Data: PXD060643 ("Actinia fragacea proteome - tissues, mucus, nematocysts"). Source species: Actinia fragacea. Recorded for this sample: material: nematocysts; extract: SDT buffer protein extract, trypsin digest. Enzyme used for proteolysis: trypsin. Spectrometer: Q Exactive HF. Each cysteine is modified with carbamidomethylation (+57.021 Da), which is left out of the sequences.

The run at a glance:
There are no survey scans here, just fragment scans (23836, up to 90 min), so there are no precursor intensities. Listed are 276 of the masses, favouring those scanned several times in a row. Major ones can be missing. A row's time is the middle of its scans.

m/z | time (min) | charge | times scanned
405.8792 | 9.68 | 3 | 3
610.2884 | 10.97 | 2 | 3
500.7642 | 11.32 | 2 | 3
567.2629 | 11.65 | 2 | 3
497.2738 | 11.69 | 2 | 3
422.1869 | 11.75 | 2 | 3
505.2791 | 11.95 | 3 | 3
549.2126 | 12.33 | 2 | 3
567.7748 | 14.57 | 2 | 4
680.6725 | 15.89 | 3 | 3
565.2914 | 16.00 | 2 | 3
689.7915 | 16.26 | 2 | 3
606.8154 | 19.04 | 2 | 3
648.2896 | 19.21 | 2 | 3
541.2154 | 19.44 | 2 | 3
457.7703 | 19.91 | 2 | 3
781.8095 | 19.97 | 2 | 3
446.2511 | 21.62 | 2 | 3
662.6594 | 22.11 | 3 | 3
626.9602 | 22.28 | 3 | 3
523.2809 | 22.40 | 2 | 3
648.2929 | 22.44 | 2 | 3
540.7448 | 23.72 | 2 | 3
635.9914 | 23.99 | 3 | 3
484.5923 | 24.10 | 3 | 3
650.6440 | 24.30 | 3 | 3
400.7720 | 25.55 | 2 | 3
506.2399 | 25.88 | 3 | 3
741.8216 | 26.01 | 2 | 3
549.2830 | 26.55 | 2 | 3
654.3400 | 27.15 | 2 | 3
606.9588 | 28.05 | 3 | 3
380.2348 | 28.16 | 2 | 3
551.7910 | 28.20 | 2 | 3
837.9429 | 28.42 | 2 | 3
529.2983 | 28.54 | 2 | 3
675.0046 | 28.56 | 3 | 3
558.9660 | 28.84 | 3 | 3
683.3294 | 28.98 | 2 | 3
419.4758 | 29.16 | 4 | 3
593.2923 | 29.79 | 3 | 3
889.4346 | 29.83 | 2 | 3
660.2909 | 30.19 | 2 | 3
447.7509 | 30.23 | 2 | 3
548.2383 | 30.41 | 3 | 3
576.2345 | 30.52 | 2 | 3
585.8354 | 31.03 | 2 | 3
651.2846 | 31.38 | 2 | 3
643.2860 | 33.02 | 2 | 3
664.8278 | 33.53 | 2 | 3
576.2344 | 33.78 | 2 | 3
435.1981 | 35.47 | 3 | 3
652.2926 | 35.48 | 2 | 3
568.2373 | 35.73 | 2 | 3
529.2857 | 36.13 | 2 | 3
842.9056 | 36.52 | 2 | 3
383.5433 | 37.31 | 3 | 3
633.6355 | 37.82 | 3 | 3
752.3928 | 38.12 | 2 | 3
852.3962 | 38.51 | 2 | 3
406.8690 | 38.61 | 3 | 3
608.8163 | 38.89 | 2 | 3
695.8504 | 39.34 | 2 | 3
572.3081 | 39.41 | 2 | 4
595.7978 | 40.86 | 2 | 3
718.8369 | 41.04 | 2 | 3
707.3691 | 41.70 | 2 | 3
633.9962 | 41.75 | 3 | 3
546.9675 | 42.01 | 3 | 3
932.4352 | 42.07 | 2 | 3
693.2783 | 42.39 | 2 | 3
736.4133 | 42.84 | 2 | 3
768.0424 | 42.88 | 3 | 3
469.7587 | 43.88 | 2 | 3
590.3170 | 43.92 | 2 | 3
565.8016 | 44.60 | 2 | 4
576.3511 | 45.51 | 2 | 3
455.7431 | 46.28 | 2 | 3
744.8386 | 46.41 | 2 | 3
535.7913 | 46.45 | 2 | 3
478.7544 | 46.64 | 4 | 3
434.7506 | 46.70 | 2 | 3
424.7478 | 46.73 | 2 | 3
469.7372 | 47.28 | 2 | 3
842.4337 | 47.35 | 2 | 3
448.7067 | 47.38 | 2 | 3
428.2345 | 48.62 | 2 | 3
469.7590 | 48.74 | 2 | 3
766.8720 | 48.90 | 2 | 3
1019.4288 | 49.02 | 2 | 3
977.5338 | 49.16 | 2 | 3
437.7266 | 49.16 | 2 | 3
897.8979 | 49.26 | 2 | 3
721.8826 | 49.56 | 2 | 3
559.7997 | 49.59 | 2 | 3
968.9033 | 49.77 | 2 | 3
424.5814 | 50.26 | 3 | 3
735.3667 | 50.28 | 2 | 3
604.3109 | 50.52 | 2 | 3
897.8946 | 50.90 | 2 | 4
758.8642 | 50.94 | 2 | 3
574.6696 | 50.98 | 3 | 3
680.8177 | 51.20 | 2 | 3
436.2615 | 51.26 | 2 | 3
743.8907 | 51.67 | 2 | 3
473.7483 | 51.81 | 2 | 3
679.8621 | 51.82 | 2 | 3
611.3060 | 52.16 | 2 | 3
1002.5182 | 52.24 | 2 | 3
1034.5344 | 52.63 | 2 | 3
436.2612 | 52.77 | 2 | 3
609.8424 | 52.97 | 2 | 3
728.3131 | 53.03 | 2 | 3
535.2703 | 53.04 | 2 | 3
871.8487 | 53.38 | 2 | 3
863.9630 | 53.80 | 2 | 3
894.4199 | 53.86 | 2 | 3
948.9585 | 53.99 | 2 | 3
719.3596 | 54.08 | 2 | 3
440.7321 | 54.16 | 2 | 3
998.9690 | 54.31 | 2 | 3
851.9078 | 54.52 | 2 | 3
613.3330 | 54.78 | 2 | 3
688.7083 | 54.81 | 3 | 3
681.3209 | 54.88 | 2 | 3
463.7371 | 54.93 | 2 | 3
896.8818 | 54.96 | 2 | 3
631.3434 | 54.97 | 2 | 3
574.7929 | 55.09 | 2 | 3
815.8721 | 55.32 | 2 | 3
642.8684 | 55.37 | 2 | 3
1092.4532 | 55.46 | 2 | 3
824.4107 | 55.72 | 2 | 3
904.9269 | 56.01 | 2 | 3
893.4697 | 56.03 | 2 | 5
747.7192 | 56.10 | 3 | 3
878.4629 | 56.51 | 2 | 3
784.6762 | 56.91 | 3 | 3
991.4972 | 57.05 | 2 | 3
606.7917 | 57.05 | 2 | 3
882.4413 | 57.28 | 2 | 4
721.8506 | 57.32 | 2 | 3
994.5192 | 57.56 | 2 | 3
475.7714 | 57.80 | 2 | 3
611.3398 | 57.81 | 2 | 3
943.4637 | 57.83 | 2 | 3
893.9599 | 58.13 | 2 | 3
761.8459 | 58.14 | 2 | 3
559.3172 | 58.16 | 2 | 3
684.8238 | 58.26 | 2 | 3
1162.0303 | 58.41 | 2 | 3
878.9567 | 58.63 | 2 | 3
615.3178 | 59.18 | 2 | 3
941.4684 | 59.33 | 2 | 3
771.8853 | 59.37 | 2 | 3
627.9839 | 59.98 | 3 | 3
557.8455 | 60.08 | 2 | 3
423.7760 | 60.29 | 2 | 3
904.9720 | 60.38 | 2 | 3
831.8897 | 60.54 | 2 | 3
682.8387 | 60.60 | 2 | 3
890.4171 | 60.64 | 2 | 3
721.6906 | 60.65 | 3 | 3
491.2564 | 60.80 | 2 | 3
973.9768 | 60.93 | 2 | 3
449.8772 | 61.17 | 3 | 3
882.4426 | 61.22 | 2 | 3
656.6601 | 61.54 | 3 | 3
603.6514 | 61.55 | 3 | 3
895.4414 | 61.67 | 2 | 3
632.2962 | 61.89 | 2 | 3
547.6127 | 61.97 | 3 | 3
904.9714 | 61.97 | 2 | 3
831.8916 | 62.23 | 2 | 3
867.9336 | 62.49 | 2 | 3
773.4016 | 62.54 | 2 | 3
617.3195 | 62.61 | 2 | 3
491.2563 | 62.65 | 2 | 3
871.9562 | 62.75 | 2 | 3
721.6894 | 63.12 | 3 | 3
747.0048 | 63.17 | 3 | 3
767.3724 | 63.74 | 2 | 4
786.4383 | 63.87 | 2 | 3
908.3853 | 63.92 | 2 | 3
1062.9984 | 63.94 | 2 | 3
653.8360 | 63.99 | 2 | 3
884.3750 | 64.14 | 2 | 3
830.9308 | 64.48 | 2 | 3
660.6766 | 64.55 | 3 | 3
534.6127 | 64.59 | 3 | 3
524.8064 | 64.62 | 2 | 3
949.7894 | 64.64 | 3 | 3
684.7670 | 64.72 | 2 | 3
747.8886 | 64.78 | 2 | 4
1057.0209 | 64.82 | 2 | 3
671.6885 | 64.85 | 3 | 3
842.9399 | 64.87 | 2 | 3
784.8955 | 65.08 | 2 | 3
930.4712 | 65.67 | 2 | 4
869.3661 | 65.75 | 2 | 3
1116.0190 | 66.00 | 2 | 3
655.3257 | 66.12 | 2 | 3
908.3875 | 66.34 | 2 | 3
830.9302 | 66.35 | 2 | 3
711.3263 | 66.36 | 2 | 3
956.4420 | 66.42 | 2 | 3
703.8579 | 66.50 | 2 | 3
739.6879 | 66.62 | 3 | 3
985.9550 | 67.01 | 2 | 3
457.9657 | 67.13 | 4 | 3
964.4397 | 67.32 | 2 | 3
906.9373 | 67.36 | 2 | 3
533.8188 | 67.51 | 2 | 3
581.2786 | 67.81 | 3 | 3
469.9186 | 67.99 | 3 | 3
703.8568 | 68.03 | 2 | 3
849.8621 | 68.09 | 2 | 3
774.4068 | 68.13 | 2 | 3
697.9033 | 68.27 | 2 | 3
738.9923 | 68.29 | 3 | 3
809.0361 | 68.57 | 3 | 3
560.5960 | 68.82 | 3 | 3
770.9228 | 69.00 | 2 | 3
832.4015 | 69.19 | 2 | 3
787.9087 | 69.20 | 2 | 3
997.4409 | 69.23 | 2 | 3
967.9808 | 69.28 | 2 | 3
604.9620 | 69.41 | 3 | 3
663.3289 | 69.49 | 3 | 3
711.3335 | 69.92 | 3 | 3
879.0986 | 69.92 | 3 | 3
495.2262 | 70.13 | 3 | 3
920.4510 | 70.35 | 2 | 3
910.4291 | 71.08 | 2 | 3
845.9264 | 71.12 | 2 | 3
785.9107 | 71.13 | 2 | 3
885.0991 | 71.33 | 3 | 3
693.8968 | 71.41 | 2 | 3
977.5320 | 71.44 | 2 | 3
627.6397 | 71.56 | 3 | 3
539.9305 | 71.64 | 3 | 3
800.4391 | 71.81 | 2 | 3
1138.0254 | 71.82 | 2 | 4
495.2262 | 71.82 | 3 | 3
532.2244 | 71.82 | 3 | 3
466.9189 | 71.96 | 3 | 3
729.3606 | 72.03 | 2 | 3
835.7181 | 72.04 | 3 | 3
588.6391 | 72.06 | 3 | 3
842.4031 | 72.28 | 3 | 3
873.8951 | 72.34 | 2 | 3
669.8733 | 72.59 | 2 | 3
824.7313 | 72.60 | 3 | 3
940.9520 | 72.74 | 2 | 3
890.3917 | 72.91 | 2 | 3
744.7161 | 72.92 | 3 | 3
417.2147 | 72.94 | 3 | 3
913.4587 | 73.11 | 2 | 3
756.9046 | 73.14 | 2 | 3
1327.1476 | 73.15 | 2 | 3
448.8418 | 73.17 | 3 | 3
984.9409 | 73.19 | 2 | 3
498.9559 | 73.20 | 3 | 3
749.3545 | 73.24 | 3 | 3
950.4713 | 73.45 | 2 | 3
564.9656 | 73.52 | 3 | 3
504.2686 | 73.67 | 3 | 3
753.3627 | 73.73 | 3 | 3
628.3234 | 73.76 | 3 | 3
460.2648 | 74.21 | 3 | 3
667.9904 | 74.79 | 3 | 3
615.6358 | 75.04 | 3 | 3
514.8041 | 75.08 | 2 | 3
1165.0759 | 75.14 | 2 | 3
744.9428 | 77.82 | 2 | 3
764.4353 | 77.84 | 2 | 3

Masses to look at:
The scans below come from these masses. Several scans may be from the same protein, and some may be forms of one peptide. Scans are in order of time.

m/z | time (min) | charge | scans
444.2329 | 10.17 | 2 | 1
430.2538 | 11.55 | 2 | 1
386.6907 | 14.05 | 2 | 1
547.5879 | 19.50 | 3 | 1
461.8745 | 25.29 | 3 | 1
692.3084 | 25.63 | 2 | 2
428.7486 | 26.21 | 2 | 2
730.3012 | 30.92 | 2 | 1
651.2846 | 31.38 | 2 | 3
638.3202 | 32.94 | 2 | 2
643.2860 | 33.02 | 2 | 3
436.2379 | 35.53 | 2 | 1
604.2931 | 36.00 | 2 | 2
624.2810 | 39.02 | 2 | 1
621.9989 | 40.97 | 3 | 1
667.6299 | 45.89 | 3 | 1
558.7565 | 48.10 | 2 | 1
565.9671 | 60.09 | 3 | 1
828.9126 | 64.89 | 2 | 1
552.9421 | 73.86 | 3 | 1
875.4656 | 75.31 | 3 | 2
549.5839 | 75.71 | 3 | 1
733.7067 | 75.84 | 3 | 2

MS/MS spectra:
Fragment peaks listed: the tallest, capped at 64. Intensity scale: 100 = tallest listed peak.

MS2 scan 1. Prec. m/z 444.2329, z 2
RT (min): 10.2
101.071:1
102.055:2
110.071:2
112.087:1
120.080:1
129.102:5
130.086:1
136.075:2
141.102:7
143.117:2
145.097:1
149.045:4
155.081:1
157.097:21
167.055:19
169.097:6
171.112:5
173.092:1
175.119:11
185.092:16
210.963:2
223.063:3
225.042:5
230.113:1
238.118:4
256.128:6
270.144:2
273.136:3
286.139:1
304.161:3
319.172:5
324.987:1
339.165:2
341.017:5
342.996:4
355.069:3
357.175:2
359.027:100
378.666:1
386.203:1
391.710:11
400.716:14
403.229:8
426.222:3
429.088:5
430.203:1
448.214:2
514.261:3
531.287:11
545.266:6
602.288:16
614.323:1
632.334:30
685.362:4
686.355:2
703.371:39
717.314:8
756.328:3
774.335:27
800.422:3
Annotated peaks:
* 175.119 = y1
* 304.161 = y2
* 403.229 = y3
* 531.287 = y4
* 632.334 = y5
* 703.371 = y6
* 800.422 = y7
* 400.716 = y7++
* 185.092 = b2
* 256.128 = b3
* 357.175 = b4
* 386.203 = y3-NH3
* 514.261 = y4-NH3
* 614.323 = y5-H2O
* 685.362 = y6-H2O
* 391.710 = y7-H2O++
* 238.118 = b3-H2O
* 339.165 = b4-H2O
* 157.097 = a2
* 141.102 = internal-PA-CO
* 145.097 = internal-AT-CO
* 155.081 = internal-AT-H2O
* 169.097 = internal-PA
* 173.092 = internal-AT
* 230.113 = internal-TQ
* 270.144 = internal-PAT
* 101.071 = immonium Q
* 102.055 = immonium E
* 112.087 = immonium R-NH3
Leading candidate: SPATQVER, almost certain
Source protein: Uncharacterized protein LOC116290231 (LOC116290231, A0A6P8HK77, Actinia tenebrosa)

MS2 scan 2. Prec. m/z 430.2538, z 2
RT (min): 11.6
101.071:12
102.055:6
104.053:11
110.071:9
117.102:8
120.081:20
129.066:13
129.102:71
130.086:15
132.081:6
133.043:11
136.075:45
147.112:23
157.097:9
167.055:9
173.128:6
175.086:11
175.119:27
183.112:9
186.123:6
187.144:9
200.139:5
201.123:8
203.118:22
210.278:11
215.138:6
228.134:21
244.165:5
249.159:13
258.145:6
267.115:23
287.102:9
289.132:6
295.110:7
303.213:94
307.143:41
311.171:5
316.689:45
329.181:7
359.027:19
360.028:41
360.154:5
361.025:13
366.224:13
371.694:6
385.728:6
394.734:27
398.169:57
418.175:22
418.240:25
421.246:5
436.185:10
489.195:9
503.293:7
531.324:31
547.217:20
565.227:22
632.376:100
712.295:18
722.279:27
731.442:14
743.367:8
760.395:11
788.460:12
Annotated peaks:
* 175.119 = y1
* 303.213 = y2
* 418.240 = y3
* 531.324 = y4
* 632.376 = y5
* 316.689 = y5++
* 731.442 = y6
* 366.224 = y6++
* 788.460 = y7
* 394.734 = y7++
* 129.066 = b2
* 228.134 = b3
* 329.181 = b4
* 385.728 = y7-H2O++
* 311.171 = b4-H2O
* 101.071 = a2
* 200.139 = a3
* 421.246 = precursor-H2O++
* 258.145 = internal-GVT
Leading candidate: AGVTLDKR, almost certain
Source protein: Uncharacterized protein LOC116290231 (LOC116290231, A0A6P8HK77, Actinia tenebrosa)

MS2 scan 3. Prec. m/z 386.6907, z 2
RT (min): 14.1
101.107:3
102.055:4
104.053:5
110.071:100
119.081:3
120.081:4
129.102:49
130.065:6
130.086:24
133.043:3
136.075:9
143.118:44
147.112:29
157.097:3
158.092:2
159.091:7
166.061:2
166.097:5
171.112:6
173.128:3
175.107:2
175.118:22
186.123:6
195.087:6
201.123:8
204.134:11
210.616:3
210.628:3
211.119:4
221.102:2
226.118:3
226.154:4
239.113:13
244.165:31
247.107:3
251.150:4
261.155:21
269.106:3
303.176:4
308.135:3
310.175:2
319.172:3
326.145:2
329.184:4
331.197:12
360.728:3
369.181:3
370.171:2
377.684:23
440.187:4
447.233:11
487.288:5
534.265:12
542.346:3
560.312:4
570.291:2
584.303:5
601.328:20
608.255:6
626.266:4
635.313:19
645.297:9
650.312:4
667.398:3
Annotated peaks:
* 147.112 = y1
* 204.134 = y2
* 261.155 = y3
* 635.313 = y6
* 251.150 = b2
* 626.266 = b6
* 129.102 = y1-H2O
* 130.086 = y1-NH3
* 186.123 = y2-H2O
* 608.255 = b6-H2O
* 377.684 = precursor-H2O++
* 101.107 = immonium K
* 110.071 = immonium H
* 133.043 = immonium C(cam)
Leading candidate: HITCGGK, highly likely
Source protein: E3 ubiquitin-protein ligase SHPRH-like isoform X1 (LOC116306185, A0A6P8J1W7, Actinia tenebrosa)

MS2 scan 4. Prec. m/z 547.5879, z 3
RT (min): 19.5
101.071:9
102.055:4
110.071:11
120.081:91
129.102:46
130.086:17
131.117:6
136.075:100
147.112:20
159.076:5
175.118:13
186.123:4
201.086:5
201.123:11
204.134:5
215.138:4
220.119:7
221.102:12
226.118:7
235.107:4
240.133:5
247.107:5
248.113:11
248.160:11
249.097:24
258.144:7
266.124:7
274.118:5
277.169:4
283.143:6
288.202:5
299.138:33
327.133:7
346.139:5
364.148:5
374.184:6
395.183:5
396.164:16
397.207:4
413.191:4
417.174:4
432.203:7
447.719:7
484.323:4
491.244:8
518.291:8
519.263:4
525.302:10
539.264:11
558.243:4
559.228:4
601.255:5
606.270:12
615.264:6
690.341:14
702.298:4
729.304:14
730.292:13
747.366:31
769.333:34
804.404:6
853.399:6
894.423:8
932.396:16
Annotated peaks:
* 147.112 = y1
* 518.291 = y4
* 690.341 = y6
* 747.366 = y7
* 374.184 = y7++
* 894.423 = y8
* 447.719 = y8++
* 266.124 = b2
* 413.191 = b3
* 129.102 = y1-H2O
* 130.086 = y1-NH3
* 258.144 = y2-H2O
* 606.270 = y11-NH3++
* 248.113 = b2-H2O
* 249.097 = b2-NH3
* 395.183 = b3-H2O
* 396.164 = b3-NH3
* 558.243 = b4-H2O
* 559.228 = b4-NH3
* 615.264 = b5-H2O
* 729.304 = b6-H2O
* 730.292 = b6-NH3
* 101.071 = a1
* 102.055 = immonium E
* 110.071 = immonium H
* 120.081 = immonium F
* 136.075 = immonium Y
Leading candidate: QHFYGNFGGDNKEK, almost certain
Source protein: Uncharacterized protein LOC116290231 (LOC116290231, A0A6P8HK77, Actinia tenebrosa)

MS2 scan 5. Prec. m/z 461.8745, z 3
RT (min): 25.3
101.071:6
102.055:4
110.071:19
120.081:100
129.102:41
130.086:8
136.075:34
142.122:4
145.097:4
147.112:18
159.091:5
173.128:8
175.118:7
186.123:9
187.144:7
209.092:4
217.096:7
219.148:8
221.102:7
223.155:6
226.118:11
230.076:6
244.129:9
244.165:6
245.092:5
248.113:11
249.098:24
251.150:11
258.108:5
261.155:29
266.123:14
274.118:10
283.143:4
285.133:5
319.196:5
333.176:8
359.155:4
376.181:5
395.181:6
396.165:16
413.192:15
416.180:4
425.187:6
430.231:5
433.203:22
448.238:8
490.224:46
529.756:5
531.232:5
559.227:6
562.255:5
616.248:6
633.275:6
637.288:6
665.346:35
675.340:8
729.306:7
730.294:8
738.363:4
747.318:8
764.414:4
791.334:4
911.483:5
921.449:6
Compared with scan 4, this peptide measures about 257.14 Da lighter. Recurring here: that scan's b2, b3 and y1. Shifted by that mass: scan 4's y4 to 261.155 (y2 here), y6 to 433.203 (y4 here), y7 to 490.224 (y5 here), y8 to 637.288 (y6 here).
Annotated peaks:
* 147.112 = y1
* 261.155 = y2
* 376.181 = y3
* 433.203 = y4
* 490.224 = y5
* 637.288 = y6
* 266.123 = b2
* 413.192 = b3
* 633.275 = b5
* 747.318 = b6
* 129.102 = y1-H2O
* 130.086 = y1-NH3
* 244.129 = y2-NH3
* 359.155 = y3-NH3
* 416.180 = y4-NH3
* 791.334 = y8-NH3
* 248.113 = b2-H2O
* 249.098 = b2-NH3
* 395.181 = b3-H2O
* 396.165 = b3-NH3
* 559.227 = b4-NH3
* 616.248 = b5-NH3
* 729.306 = b6-H2O
* 730.294 = b6-NH3
* 101.071 = a1
* 230.076 = internal-DN
* 285.133 = internal-HF
* 110.071 = immonium H
* 120.081 = immonium F
* 136.075 = immonium Y
Leading candidate: QHFYGNFGGDNK, almost certain
Source protein: Uncharacterized protein LOC116290231 (LOC116290231, A0A6P8HK77, Actinia tenebrosa)

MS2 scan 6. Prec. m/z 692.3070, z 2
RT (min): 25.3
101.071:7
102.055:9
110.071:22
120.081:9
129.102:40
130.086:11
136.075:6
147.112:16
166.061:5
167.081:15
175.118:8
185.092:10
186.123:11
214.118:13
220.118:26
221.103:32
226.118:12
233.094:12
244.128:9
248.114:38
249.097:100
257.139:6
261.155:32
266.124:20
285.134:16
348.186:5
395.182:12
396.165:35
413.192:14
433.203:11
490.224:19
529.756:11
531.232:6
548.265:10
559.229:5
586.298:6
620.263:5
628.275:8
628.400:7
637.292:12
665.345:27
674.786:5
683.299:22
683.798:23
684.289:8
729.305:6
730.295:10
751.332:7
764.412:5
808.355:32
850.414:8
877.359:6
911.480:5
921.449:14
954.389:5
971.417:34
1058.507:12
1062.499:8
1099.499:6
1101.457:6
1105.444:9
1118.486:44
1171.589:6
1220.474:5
Same neutral mass as scan 5, in a different charge state and at about the same time. Recurring here: scan 5's b2, b3, y1, y2, y4, y5 and y6.
Annotated peaks:
* 147.112 = y1
* 261.155 = y2
* 433.203 = y4
* 490.224 = y5
* 637.292 = y6
* 751.332 = y7
* 808.355 = y8
* 971.417 = y9
* 1118.486 = y10
* 628.275 = y11++
* 266.124 = b2
* 413.192 = b3
* 129.102 = y1-H2O
* 130.086 = y1-NH3
* 244.128 = y2-NH3
* 620.263 = y6-NH3
* 954.389 = y9-NH3
* 1101.457 = y10-NH3
* 248.114 = b2-H2O
* 249.097 = b2-NH3
* 395.182 = b3-H2O
* 396.165 = b3-NH3
* 559.229 = b4-NH3
* 729.305 = b6-H2O
* 730.295 = b6-NH3
* 877.359 = b7-NH3
* 1105.444 = b10-H2O
* 1220.474 = b11-NH3
* 101.071 = a1
* 683.299 = precursor-H2O++
* 683.798 = precursor-NH3++
* 257.139 = internal-HF-CO
* 285.134 = internal-HF
* 110.071 = immonium H
* 120.081 = immonium F
* 136.075 = immonium Y
Leading candidate: QHFYGNFGGDNK, almost certain
Source protein: Uncharacterized protein LOC116290231 (LOC116290231, A0A6P8HK77, Actinia tenebrosa)
Further peaks fit a co-eluting peptide: NVLHASDSLETAK (2+, m/z 692.86): b2 214.118, y8 850.414, y9 921.449, y10 1058.507, y11 1171.589

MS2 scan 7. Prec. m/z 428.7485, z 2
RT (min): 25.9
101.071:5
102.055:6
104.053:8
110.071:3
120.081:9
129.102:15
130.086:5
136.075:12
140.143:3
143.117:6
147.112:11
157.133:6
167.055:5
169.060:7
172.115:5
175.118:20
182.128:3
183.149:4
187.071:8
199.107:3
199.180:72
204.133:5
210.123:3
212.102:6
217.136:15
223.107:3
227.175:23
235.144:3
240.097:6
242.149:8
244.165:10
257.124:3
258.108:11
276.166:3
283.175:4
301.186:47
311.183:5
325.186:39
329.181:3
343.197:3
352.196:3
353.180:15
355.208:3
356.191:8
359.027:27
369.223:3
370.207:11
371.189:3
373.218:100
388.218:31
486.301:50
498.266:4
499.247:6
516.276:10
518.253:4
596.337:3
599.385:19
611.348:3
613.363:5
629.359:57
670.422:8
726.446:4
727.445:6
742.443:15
Annotated peaks:
* 175.118 = y1
* 276.166 = y2
* 373.218 = y3
* 486.301 = y4
* 599.385 = y5
* 670.422 = y6
* 727.445 = y7
* 187.071 = b2
* 258.108 = b3
* 371.189 = b4
* 355.208 = y3-H2O
* 356.191 = y3-NH3
* 235.144 = y4-NH3++
* 169.060 = b2-H2O
* 240.097 = b3-H2O
* 353.180 = b4-H2O
* 102.055 = a1
* 343.197 = a4
* 242.149 = internal-GAI
Leading candidate: EGAIIPTR, almost certain
Source protein: Uncharacterized protein LOC116290231 (LOC116290231, A0A6P8HK77, Actinia tenebrosa)
Further peaks fit a co-eluting peptide: IILQSPGK (2+, m/z 428.27): y1 147.112, y2 204.133, b2 227.175, y3 301.186, y4 388.218, y5 516.276, y6 629.359, y7 742.443

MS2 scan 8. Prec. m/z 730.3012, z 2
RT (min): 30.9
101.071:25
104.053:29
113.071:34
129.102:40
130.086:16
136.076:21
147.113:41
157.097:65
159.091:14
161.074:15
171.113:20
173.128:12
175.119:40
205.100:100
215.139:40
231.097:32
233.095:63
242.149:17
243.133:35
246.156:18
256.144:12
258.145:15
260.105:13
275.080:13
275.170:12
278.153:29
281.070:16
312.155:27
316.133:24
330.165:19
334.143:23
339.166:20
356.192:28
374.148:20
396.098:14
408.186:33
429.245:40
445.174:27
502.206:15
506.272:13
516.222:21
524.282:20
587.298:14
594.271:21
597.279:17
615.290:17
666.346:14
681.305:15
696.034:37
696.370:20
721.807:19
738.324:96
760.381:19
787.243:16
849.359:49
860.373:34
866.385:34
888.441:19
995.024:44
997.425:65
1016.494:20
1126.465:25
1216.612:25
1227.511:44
Annotated peaks: no ion series assigned
Leading candidate: no reliable match
Part of the spectrum fits: LESLQQENEQLK (2+, m/z 729.87): y1 147.113, b2 243.133, b3 330.165, y6 760.381, y7 888.441, y8 1016.494, y10 1216.612

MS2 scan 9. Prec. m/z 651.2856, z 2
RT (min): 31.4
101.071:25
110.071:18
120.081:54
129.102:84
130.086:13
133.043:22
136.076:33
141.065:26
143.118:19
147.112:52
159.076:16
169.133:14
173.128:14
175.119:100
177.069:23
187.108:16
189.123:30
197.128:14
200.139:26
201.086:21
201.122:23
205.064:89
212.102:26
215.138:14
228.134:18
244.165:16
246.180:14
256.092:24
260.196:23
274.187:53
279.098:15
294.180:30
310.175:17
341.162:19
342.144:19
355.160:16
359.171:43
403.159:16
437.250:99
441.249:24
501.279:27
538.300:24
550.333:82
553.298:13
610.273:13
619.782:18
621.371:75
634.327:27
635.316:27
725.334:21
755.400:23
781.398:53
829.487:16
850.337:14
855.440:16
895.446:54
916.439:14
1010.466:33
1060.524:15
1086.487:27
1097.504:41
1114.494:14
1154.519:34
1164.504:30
Annotated peaks:
* 175.119 = y1
* 274.187 = y2
* 437.250 = y3
* 550.333 = y4
* 621.371 = y5
* 781.398 = y6
* 895.446 = y7
* 1010.466 = y8
* 1097.504 = y9
* 1154.519 = y10
* 205.064 = b2
* 141.065 = b2-CH4SO
* 177.069 = a2
* 133.043 = immonium C(cam)
* 136.076 = immonium Y
Leading candidate: M[Oxidation]GSDNCALYVR, almost certain
Source protein: Uncharacterized protein LOC116290231 (LOC116290231, A0A6P8HK77, Actinia tenebrosa)

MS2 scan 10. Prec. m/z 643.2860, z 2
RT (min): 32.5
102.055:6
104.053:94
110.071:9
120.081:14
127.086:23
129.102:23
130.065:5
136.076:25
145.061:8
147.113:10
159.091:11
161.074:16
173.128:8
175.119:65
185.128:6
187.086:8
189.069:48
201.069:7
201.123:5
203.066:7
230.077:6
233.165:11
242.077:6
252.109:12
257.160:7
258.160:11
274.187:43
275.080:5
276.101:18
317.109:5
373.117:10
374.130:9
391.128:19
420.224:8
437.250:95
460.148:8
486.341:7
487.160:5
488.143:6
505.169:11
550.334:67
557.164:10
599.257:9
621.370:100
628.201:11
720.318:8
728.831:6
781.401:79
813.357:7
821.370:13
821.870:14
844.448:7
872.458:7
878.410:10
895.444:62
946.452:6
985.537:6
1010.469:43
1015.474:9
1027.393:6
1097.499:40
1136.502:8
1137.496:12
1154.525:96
Against scan 9, this peptide measures about 16.00 Da lighter. Shared peaks include scan 9's y3, y4, y5, y6, y7, y8, y9 and y10. Moved by the same mass: scan 9's b2 to 189.069.
Annotated peaks:
* 175.119 = y1
* 274.187 = y2
* 437.250 = y3
* 550.334 = y4
* 621.370 = y5
* 781.401 = y6
* 895.444 = y7
* 1010.469 = y8
* 1097.499 = y9
* 1154.525 = y10
* 189.069 = b2
* 276.101 = b3
* 391.128 = b4
* 505.169 = b5
* 257.160 = y2-NH3
* 420.224 = y3-NH3
* 878.410 = y7-NH3
* 1137.496 = y10-NH3
* 373.117 = b4-H2O
* 487.160 = b5-H2O
* 488.143 = b5-NH3
* 161.074 = a2
* 145.061 = internal-GS
* 185.128 = internal-AL
* 203.066 = internal-SD
* 230.077 = internal-DN
* 275.080 = internal-NC
* 317.109 = internal-SDN
* 374.130 = internal-GSDN
* 104.053 = immonium M
* 136.076 = immonium Y
Leading candidate: MGSDNCALYVR, almost certain
Source protein: Uncharacterized protein LOC116290231 (LOC116290231, A0A6P8HK77, Actinia tenebrosa)

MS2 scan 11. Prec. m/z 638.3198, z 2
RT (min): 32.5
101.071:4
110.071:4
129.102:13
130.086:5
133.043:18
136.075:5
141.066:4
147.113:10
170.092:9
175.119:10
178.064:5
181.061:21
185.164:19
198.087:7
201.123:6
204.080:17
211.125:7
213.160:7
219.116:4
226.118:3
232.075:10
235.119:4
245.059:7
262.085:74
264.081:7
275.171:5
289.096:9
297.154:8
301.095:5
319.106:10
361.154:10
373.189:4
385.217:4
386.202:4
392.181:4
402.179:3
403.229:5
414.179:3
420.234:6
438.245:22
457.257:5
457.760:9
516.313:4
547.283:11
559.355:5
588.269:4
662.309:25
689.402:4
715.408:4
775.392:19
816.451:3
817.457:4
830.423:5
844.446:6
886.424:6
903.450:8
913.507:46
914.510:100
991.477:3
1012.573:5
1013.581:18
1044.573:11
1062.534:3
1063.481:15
Annotated peaks:
* 147.113 = y1
* 275.171 = y2
* 403.229 = y3
* 516.313 = y4
* 715.408 = y6
* 844.446 = y7
* 1044.573 = y9
* 232.075 = b2
* 319.106 = b3
* 129.102 = y1-H2O
* 130.086 = y1-NH3
* 385.217 = y3-H2O
* 386.202 = y3-NH3
* 301.095 = b3-H2O
* 414.179 = b4-H2O
* 133.043 = a1
* 204.080 = a2
* 101.071 = immonium Q
Leading candidate: CASLEQAIQQK, almost certain
Source protein: Transforming acidic coiled-coil-containing protein 3-like (LOC116291270, A0A6P8HD01, Actinia tenebrosa)
Further peaks fit a co-eluting peptide: NM[Oxidation]VPQEATVLR (2+, m/z 637.33): y1 175.119, b2 262.085, b3 361.154, y5 559.355, y7 816.451, y8 913.507, y9 1012.573

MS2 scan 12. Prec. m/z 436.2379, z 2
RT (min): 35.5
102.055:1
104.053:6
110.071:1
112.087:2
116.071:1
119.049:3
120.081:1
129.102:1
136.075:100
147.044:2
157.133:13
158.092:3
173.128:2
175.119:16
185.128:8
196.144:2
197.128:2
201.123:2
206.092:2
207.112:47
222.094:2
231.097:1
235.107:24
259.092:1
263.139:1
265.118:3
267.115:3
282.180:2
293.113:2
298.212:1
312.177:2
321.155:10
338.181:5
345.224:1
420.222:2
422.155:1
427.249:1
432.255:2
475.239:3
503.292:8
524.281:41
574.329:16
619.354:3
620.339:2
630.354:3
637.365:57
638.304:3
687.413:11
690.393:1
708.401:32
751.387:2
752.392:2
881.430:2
Annotated peaks:
* 175.119 = y1
* 338.181 = y2
* 524.281 = y4
* 637.365 = y5
* 708.401 = y6
* 235.107 = b2
* 158.092 = y1-NH3
* 321.155 = y2-NH3
* 420.222 = y3-NH3
* 619.354 = y5-H2O
* 620.339 = y5-NH3
* 690.393 = y6-H2O
* 207.112 = a2
* 157.133 = internal-AL-CO
* 173.128 = internal-LS-CO
* 185.128 = internal-AL
* 201.123 = internal-LS
* 263.139 = internal-VY
* 112.087 = immonium R-NH3
* 136.075 = immonium Y
Leading candidate: YALSVYR, almost certain
Source protein: Uncharacterized protein LOC116290231 (LOC116290231, A0A6P8HK77, Actinia tenebrosa)

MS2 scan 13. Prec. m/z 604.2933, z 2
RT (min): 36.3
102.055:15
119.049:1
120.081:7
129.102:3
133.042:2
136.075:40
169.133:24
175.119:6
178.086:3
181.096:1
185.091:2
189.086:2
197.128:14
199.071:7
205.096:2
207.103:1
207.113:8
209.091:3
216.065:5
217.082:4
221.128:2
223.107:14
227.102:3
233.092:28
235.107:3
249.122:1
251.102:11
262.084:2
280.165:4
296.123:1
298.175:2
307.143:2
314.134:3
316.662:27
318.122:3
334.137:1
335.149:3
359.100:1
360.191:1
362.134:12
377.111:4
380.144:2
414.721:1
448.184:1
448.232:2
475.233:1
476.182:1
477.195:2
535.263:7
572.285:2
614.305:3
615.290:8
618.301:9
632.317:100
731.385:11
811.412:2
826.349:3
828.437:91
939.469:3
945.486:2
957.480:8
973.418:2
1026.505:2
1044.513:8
Annotated peaks:
* 175.119 = y1
* 335.149 = y2
* 448.232 = y3
* 535.263 = y4
* 632.317 = y5
* 316.662 = y5++
* 731.385 = y6
* 828.437 = y7
* 414.721 = y7++
* 957.480 = y8
* 1044.513 = y9
* 251.102 = b2
* 380.144 = b3
* 477.195 = b4
* 318.122 = y2-NH3
* 614.305 = y5-H2O
* 615.290 = y5-NH3
* 811.412 = y7-NH3
* 939.469 = y8-H2O
* 1026.505 = y9-H2O
* 233.092 = b2-H2O
* 362.134 = b3-H2O
* 223.107 = a2
* 169.133 = internal-PV-CO
* 185.091 = internal-PS
* 189.086 = internal-SE-CO
* 197.128 = internal-PV
* 199.071 = internal-SE-H2O
* 209.091 = internal-EP-H2O
* 217.082 = internal-SE
* 227.102 = internal-EP
* 280.165 = internal-PSI-H2O
* 296.123 = internal-SEP-H2O
* 298.175 = internal-PSI
* 314.134 = internal-SEP
* 102.055 = immonium E
* 133.042 = immonium C(cam)
* 136.075 = immonium Y
Leading candidate: YSEPVPSICR, almost certain
Source protein: Uncharacterized protein LOC116290231 (LOC116290231, A0A6P8HK77, Actinia tenebrosa)

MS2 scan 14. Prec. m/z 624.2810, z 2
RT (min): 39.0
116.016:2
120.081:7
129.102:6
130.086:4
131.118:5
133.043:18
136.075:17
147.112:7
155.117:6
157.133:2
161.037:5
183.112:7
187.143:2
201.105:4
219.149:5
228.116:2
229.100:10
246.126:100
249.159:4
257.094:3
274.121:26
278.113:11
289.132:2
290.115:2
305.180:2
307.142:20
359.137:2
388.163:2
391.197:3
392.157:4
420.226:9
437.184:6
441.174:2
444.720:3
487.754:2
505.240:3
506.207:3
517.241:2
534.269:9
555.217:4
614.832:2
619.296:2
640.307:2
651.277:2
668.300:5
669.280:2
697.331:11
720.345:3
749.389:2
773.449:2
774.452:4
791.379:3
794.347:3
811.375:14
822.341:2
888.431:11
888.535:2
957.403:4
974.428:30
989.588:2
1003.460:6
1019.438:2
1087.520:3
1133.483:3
Annotated peaks:
* 147.112 = y1
* 307.142 = y2
* 420.226 = y3
* 534.269 = y4
* 697.331 = y5
* 811.375 = y6
* 974.428 = y7
* 1087.520 = y8
* 274.121 = b2
* 437.184 = b3
* 129.102 = y1-H2O
* 130.086 = y1-NH3
* 289.132 = y2-H2O
* 290.115 = y2-NH3
* 517.241 = y4-NH3
* 794.347 = y6-NH3
* 957.403 = y7-NH3
* 133.043 = a1
* 246.126 = a2
* 278.113 = internal-YN
* 388.163 = internal-NLC
* 391.197 = internal-LYN
* 392.157 = internal-NYN
* 441.174 = internal-YNY
* 505.240 = internal-NYNL
* 555.217 = internal-YNYN
* 136.075 = immonium Y
Leading candidate: CLYNYNLCK, almost certain
Source protein: Uncharacterized protein LOC116290231 (LOC116290231, A0A6P8HK77, Actinia tenebrosa)

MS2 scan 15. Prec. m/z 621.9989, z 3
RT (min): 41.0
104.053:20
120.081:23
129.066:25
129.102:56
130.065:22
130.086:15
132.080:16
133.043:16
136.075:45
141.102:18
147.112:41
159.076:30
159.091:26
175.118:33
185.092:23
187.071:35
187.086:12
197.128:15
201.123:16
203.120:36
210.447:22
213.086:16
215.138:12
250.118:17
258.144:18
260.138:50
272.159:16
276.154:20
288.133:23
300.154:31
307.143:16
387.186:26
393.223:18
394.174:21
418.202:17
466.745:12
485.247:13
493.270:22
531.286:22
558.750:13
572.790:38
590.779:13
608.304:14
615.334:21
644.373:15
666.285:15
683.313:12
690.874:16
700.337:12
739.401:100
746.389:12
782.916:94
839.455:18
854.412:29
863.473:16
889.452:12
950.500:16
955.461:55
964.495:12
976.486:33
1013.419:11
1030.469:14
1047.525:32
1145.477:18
Annotated peaks:
* 147.112 = y1
* 276.154 = y2
* 615.334 = y5
* 690.874 = y13++
* 739.401 = y14++
* 782.916 = y15++
* 839.455 = y16++
* 187.071 = b2
* 300.154 = b3
* 387.186 = b4
* 129.102 = y1-H2O
* 130.086 = y1-NH3
* 258.144 = y2-H2O
* 159.076 = a2
* 272.159 = a3
Leading candidate: DAISPGSRPLPSAPIEEK, highly likely
Source protein: non-specific serine/threonine protein kinase (LOC116290823, A0A6P8HDN0, Actinia tenebrosa)

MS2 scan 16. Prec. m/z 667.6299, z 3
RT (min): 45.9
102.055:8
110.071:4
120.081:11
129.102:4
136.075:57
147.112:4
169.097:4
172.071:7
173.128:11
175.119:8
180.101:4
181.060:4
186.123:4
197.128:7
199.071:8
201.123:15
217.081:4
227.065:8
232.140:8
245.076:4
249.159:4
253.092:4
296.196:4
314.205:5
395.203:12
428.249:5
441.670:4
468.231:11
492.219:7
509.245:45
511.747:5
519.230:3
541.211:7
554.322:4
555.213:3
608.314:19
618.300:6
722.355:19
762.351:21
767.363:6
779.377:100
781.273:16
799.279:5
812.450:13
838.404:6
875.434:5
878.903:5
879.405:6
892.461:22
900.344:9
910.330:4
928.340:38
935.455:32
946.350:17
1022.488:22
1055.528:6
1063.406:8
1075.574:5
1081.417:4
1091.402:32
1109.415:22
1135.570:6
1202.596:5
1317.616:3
Annotated peaks:
* 175.119 = y1
* 232.140 = y2
* 395.203 = y3
* 509.245 = y4
* 608.314 = y5
* 722.355 = y6
* 779.377 = y7
* 892.461 = y8
* 1055.528 = y9
* 1202.596 = y10
* 1317.616 = y11
* 878.903 = y16++
* 245.076 = b2
* 799.279 = b8
* 946.350 = b9
* 1109.415 = b10
* 555.213 = b10++
* 492.219 = y4-NH3
* 762.351 = y7-NH3
* 875.434 = y8-NH3
* 227.065 = b2-H2O
* 781.273 = b8-H2O
* 928.340 = b9-H2O
* 1091.402 = b10-H2O
* 102.055 = a1
* 217.081 = a2
* 1081.417 = a10
* 172.071 = internal-GN
* 253.092 = internal-HD
* 110.071 = immonium H
* 120.081 = immonium F
* 136.075 = immonium Y
* 879.405 = y16++ isotope
Leading candidate: EDGSGTHDFYIGNVNYGR, almost certain
Source protein: Uncharacterized protein LOC116290231 (LOC116290231, A0A6P8HK77, Actinia tenebrosa)

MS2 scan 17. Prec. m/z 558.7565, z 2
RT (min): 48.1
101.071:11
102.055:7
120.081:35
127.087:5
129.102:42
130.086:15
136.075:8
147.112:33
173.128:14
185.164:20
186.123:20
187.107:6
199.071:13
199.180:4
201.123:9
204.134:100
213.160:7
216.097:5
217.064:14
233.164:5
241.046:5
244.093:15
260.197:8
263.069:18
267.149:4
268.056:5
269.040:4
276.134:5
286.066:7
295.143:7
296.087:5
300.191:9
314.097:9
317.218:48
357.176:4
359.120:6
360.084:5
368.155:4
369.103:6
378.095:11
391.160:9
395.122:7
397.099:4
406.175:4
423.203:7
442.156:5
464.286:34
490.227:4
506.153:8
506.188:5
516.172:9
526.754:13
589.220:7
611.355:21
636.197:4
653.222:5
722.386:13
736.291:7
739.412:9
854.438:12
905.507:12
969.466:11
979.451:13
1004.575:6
Annotated peaks:
* 147.112 = y1
* 204.134 = y2
* 317.218 = y3
* 464.286 = y4
* 611.355 = y5
* 739.412 = y6
* 854.438 = y7
* 969.466 = y8
* 263.069 = b2
* 378.095 = b3
* 506.153 = b4
* 653.222 = b5
* 129.102 = y1-H2O
* 130.086 = y1-NH3
* 186.123 = y2-H2O
* 187.107 = y2-NH3
* 300.191 = y3-NH3
* 722.386 = y6-NH3
* 199.071 = b2-CH4SO
* 314.097 = b3-CH4SO
* 360.084 = b3-H2O
* 442.156 = b4-CH4SO
* 589.220 = b5-CH4SO
* 636.197 = b5-NH3
* 736.291 = b6-CH4SO
* 526.754 = precursor-CH4SO++
* 216.097 = internal-DQ-CO
* 244.093 = internal-DQ
* 267.149 = internal-FF-CO
* 276.134 = internal-QF
* 295.143 = internal-FF
* 359.120 = internal-DDQ
* 391.160 = internal-DQF
* 423.203 = internal-QFF
* 506.188 = internal-DDQF
* 101.071 = immonium Q
* 120.081 = immonium F
Leading candidate: M[Oxidation]DDQFFLGK, almost certain
Source protein: Uncharacterized protein LOC116290231 (LOC116290231, A0A6P8HK77, Actinia tenebrosa)

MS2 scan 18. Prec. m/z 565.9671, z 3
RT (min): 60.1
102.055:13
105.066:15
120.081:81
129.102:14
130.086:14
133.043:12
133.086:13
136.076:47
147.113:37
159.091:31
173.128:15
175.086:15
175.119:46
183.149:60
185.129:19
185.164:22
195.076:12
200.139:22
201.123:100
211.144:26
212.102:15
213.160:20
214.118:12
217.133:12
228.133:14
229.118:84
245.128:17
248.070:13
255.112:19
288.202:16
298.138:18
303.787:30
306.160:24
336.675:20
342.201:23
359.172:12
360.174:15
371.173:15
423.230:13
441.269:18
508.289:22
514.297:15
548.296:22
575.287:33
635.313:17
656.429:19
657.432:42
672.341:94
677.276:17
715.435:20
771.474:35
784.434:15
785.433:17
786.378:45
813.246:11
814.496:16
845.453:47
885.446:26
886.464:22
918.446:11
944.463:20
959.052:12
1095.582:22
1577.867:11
Annotated peaks:
* 175.119 = y1
* 575.287 = y5
* 672.341 = y6
* 336.675 = y6++
* 786.378 = y7
* 885.446 = y8
* 1095.582 = y10
* 548.296 = y10++
* 229.118 = b2
* 342.201 = b3
* 441.269 = b4
* 201.123 = a2
* 371.173 = internal-CPI
* 133.043 = immonium C(cam)
Leading candidate: DLLVCPIVNPGQTNR, almost certain
Source protein: Uncharacterized protein LOC116290231 (LOC116290231, A0A6P8HK77, Actinia tenebrosa)

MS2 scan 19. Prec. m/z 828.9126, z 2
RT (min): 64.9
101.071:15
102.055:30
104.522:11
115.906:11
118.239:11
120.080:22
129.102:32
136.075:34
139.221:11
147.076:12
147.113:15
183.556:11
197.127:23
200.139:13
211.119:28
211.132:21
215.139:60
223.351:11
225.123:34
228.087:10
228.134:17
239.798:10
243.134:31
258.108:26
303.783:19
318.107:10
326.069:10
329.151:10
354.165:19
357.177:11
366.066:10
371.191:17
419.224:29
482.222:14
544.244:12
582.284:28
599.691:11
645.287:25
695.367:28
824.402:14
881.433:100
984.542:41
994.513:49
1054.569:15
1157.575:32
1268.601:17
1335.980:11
Annotated peaks:
* 147.113 = y1
* 419.224 = y4
* 582.284 = y5
* 695.367 = y6
* 824.402 = y7
* 881.433 = y8
* 994.513 = y9
* 1157.575 = y10
* 243.134 = b2
* 129.102 = y1-H2O
* 1268.601 = y11-NH3
* 225.123 = b2-H2O
* 354.165 = b3-H2O
* 482.222 = b4-H2O
* 645.287 = b5-H2O
* 102.055 = a1
* 215.139 = a2
* 258.108 = internal-EQ
* 371.191 = internal-LEQ
* 101.071 = immonium Q
* 136.075 = immonium Y
Leading candidate: ELEQYIGELYSQGK, almost certain
Source protein: Uncharacterized protein LOC116290231 (LOC116290231, A0A6P8HK77, Actinia tenebrosa)

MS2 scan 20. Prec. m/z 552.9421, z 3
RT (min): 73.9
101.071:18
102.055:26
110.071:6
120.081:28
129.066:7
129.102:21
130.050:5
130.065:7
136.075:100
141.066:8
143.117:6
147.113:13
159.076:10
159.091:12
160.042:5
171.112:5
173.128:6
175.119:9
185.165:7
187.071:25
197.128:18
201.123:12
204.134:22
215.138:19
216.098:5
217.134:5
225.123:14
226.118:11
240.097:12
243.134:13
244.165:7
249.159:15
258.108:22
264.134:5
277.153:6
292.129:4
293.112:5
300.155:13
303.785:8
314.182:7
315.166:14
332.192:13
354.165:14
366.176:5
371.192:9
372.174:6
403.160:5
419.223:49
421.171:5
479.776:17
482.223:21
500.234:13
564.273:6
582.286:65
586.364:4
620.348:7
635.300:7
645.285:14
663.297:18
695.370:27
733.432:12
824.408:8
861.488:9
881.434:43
The same neutral mass as scan 19, at another charge, but 9 min later. Shared peaks include that scan's b2, y1, y4, y5, y6, y7 and y8.
Annotated peaks:
* 147.113 = y1
* 204.134 = y2
* 332.192 = y3
* 419.223 = y4
* 582.286 = y5
* 695.370 = y6
* 824.408 = y7
* 881.434 = y8
* 243.134 = b2
* 372.174 = b3
* 500.234 = b4
* 663.297 = b5
* 129.102 = y1-H2O
* 314.182 = y3-H2O
* 315.166 = y3-NH3
* 564.273 = y5-H2O
* 225.123 = b2-H2O
* 354.165 = b3-H2O
* 482.223 = b4-H2O
* 645.285 = b5-H2O
* 102.055 = a1
* 215.138 = a2
* 635.300 = a5
* 143.117 = internal-IG-CO
* 159.076 = internal-GE-CO
* 171.112 = internal-IG
* 187.071 = internal-GE
* 216.098 = internal-SQ
* 240.097 = internal-EQ-H2O
* 249.159 = internal-YI-CO
* 258.108 = internal-EQ
* 264.134 = internal-QY-CO
* 277.153 = internal-YI
* 292.129 = internal-QY
* 300.155 = internal-IGE
* 371.192 = internal-LEQ
* 403.160 = internal-EQY-H2O
* 421.171 = internal-EQY
* 101.071 = immonium Q
* 136.075 = immonium Y
Leading candidate: ELEQYIGELYSQGK, almost certain
Source protein: Uncharacterized protein LOC116290231 (LOC116290231, A0A6P8HK77, Actinia tenebrosa)

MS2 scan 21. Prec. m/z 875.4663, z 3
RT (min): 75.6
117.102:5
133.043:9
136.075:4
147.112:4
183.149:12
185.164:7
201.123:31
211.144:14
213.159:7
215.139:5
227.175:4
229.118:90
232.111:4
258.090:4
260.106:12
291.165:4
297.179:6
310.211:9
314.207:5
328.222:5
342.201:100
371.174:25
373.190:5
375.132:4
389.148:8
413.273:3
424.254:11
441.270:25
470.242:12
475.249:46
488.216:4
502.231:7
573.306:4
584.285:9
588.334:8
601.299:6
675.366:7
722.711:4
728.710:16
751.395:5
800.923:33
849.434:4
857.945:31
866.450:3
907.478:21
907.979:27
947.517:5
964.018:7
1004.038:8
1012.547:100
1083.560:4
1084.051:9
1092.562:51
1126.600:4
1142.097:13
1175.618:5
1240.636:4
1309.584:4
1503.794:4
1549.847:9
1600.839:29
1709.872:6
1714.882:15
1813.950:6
Against scan 18, the neutral mass is about 928.50 Da heavier. Recurring here: scan 18's b2, b3 and b4. Moved by the same mass, divided by the ion's charge: that scan's y5 to 1503.794 (y14 here), y6 to 1600.839 (y15 here), y6++ to 800.923 (y15++ here), y7 to 1714.882 (y16 here), y8 to 1813.950 (y17 here).
Annotated peaks:
* 147.112 = y1
* 291.165 = y3
* 475.249 = y5
* 588.334 = y6
* 751.395 = y7
* 947.517 = y9
* 1503.794 = y14
* 1600.839 = y15
* 800.923 = y15++
* 1714.882 = y16
* 857.945 = y16++
* 1813.950 = y17
* 907.478 = y17++
* 964.018 = y18++
* 1012.547 = y19++
* 1092.562 = y20++
* 1142.097 = y21++
* 229.118 = b2
* 342.201 = b3
* 441.270 = b4
* 601.299 = b5
* 849.434 = y16-NH3++
* 1004.038 = y19-NH3++
* 1083.560 = y20-H2O++
* 1084.051 = y20-NH3++
* 201.123 = a2
* 314.207 = a3
* 413.273 = a4
* 573.306 = a5
* 183.149 = internal-PI-CO
* 185.164 = internal-LV-CO
* 211.144 = internal-PI
* 213.159 = internal-LV
* 227.175 = internal-LL
* 232.111 = internal-VC-CO
* 258.090 = internal-CP
* 260.106 = internal-VC
* 310.211 = internal-PIV
* 371.174 = internal-CPI
* 373.190 = internal-LVC
* 424.254 = internal-PIVN
* 470.242 = internal-LVCP
* 133.043 = immonium C(cam)
* 136.075 = immonium Y
* 907.979 = y17++ isotope
Leading candidate: DLLVCPIVNPGQTNRPVYLPSGSK, almost certain
Source protein: Uncharacterized protein LOC116290231 (LOC116290231, A0A6P8HK77, Actinia tenebrosa)

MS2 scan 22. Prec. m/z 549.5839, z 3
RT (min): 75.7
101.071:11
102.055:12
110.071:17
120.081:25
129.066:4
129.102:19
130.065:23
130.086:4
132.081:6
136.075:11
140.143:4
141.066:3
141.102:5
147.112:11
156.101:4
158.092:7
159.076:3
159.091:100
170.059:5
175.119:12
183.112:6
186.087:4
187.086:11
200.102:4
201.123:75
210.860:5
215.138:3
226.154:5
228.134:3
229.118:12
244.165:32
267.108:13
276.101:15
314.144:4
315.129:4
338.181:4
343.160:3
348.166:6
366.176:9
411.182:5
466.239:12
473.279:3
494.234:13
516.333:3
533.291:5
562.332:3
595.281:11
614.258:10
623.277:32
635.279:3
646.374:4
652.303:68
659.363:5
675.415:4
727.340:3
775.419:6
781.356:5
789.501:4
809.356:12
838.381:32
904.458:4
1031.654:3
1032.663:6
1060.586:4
Annotated peaks: no ion series assigned
Leading candidate: no confident match

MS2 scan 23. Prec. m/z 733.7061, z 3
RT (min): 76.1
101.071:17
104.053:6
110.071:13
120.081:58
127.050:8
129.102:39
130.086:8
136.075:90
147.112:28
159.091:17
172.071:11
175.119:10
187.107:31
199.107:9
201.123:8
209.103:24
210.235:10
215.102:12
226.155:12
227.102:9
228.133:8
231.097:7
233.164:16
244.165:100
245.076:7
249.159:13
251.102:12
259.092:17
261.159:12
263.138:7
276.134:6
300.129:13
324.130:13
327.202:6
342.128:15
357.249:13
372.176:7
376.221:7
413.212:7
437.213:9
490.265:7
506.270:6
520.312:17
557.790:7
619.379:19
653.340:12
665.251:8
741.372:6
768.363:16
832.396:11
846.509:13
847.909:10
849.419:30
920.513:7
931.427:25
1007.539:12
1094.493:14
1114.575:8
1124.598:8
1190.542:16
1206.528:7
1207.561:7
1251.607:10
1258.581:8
Annotated peaks: no ion series assigned
Leading candidate: unidentified

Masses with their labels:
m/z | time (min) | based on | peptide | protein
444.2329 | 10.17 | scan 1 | SPATQVER | Uncharacterized protein LOC116290231 (A0A6P8HK77)
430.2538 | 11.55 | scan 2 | AGVTLDKR | Uncharacterized protein LOC116290231 (A0A6P8HK77)
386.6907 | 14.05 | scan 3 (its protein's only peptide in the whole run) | HITCGGK | E3 ubiquitin-protein ligase SHPRH-like isoform X1 (A0A6P8J1W7) (rests on one peptide)
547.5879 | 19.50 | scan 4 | QHFYGNFGGDNKEK | Uncharacterized protein LOC116290231 (A0A6P8HK77)
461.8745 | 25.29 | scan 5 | QHFYGNFGGDNK | Uncharacterized protein LOC116290231 (A0A6P8HK77)
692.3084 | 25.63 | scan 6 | QHFYGNFGGDNK | Uncharacterized protein LOC116290231 (A0A6P8HK77)
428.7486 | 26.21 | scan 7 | EGAIIPTR | Uncharacterized protein LOC116290231 (A0A6P8HK77)
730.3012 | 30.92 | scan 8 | no label | -
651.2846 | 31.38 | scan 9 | M[Oxidation]GSDNCALYVR | Uncharacterized protein LOC116290231 (A0A6P8HK77)
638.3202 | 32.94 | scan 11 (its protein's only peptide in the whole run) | CASLEQAIQQK | Transforming acidic coiled-coil-containing protein 3-like (A0A6P8HD01) (rests on one peptide)
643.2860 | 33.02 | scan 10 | MGSDNCALYVR | Uncharacterized protein LOC116290231 (A0A6P8HK77)
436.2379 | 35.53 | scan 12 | YALSVYR | Uncharacterized protein LOC116290231 (A0A6P8HK77)
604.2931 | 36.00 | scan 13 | YSEPVPSICR | Uncharacterized protein LOC116290231 (A0A6P8HK77)
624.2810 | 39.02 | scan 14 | CLYNYNLCK | Uncharacterized protein LOC116290231 (A0A6P8HK77)
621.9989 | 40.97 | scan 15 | DAISPGSRPLPSAPIEEK | non-specific serine/threonine protein kinase (A0A6P8HDN0)
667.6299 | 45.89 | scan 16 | EDGSGTHDFYIGNVNYGR | Uncharacterized protein LOC116290231 (A0A6P8HK77)
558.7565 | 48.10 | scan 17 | M[Oxidation]DDQFFLGK | Uncharacterized protein LOC116290231 (A0A6P8HK77)
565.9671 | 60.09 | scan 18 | DLLVCPIVNPGQTNR | Uncharacterized protein LOC116290231 (A0A6P8HK77)
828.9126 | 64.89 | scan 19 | ELEQYIGELYSQGK | Uncharacterized protein LOC116290231 (A0A6P8HK77)
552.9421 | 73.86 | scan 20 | ELEQYIGELYSQGK | Uncharacterized protein LOC116290231 (A0A6P8HK77)
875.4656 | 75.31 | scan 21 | DLLVCPIVNPGQTNRPVYLPSGSK | Uncharacterized protein LOC116290231 (A0A6P8HK77)
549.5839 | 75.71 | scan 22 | no label | -
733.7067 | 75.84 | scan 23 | no label | -

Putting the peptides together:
- Scans 1, 2, 4, 5, 6, 7, 9, 10, 12, 13, 14, 16, 17, 18, 19, 20 and 21: 14 peptides of Uncharacterized protein LOC116290231 (LOC116290231, A0A6P8HK77, Actinia tenebrosa). These scans cover residues 76-83, 114-120, 165-172, 177-190, 422-439, 529-537, 650-659, 722-754 and 784-816 of its 960 residues.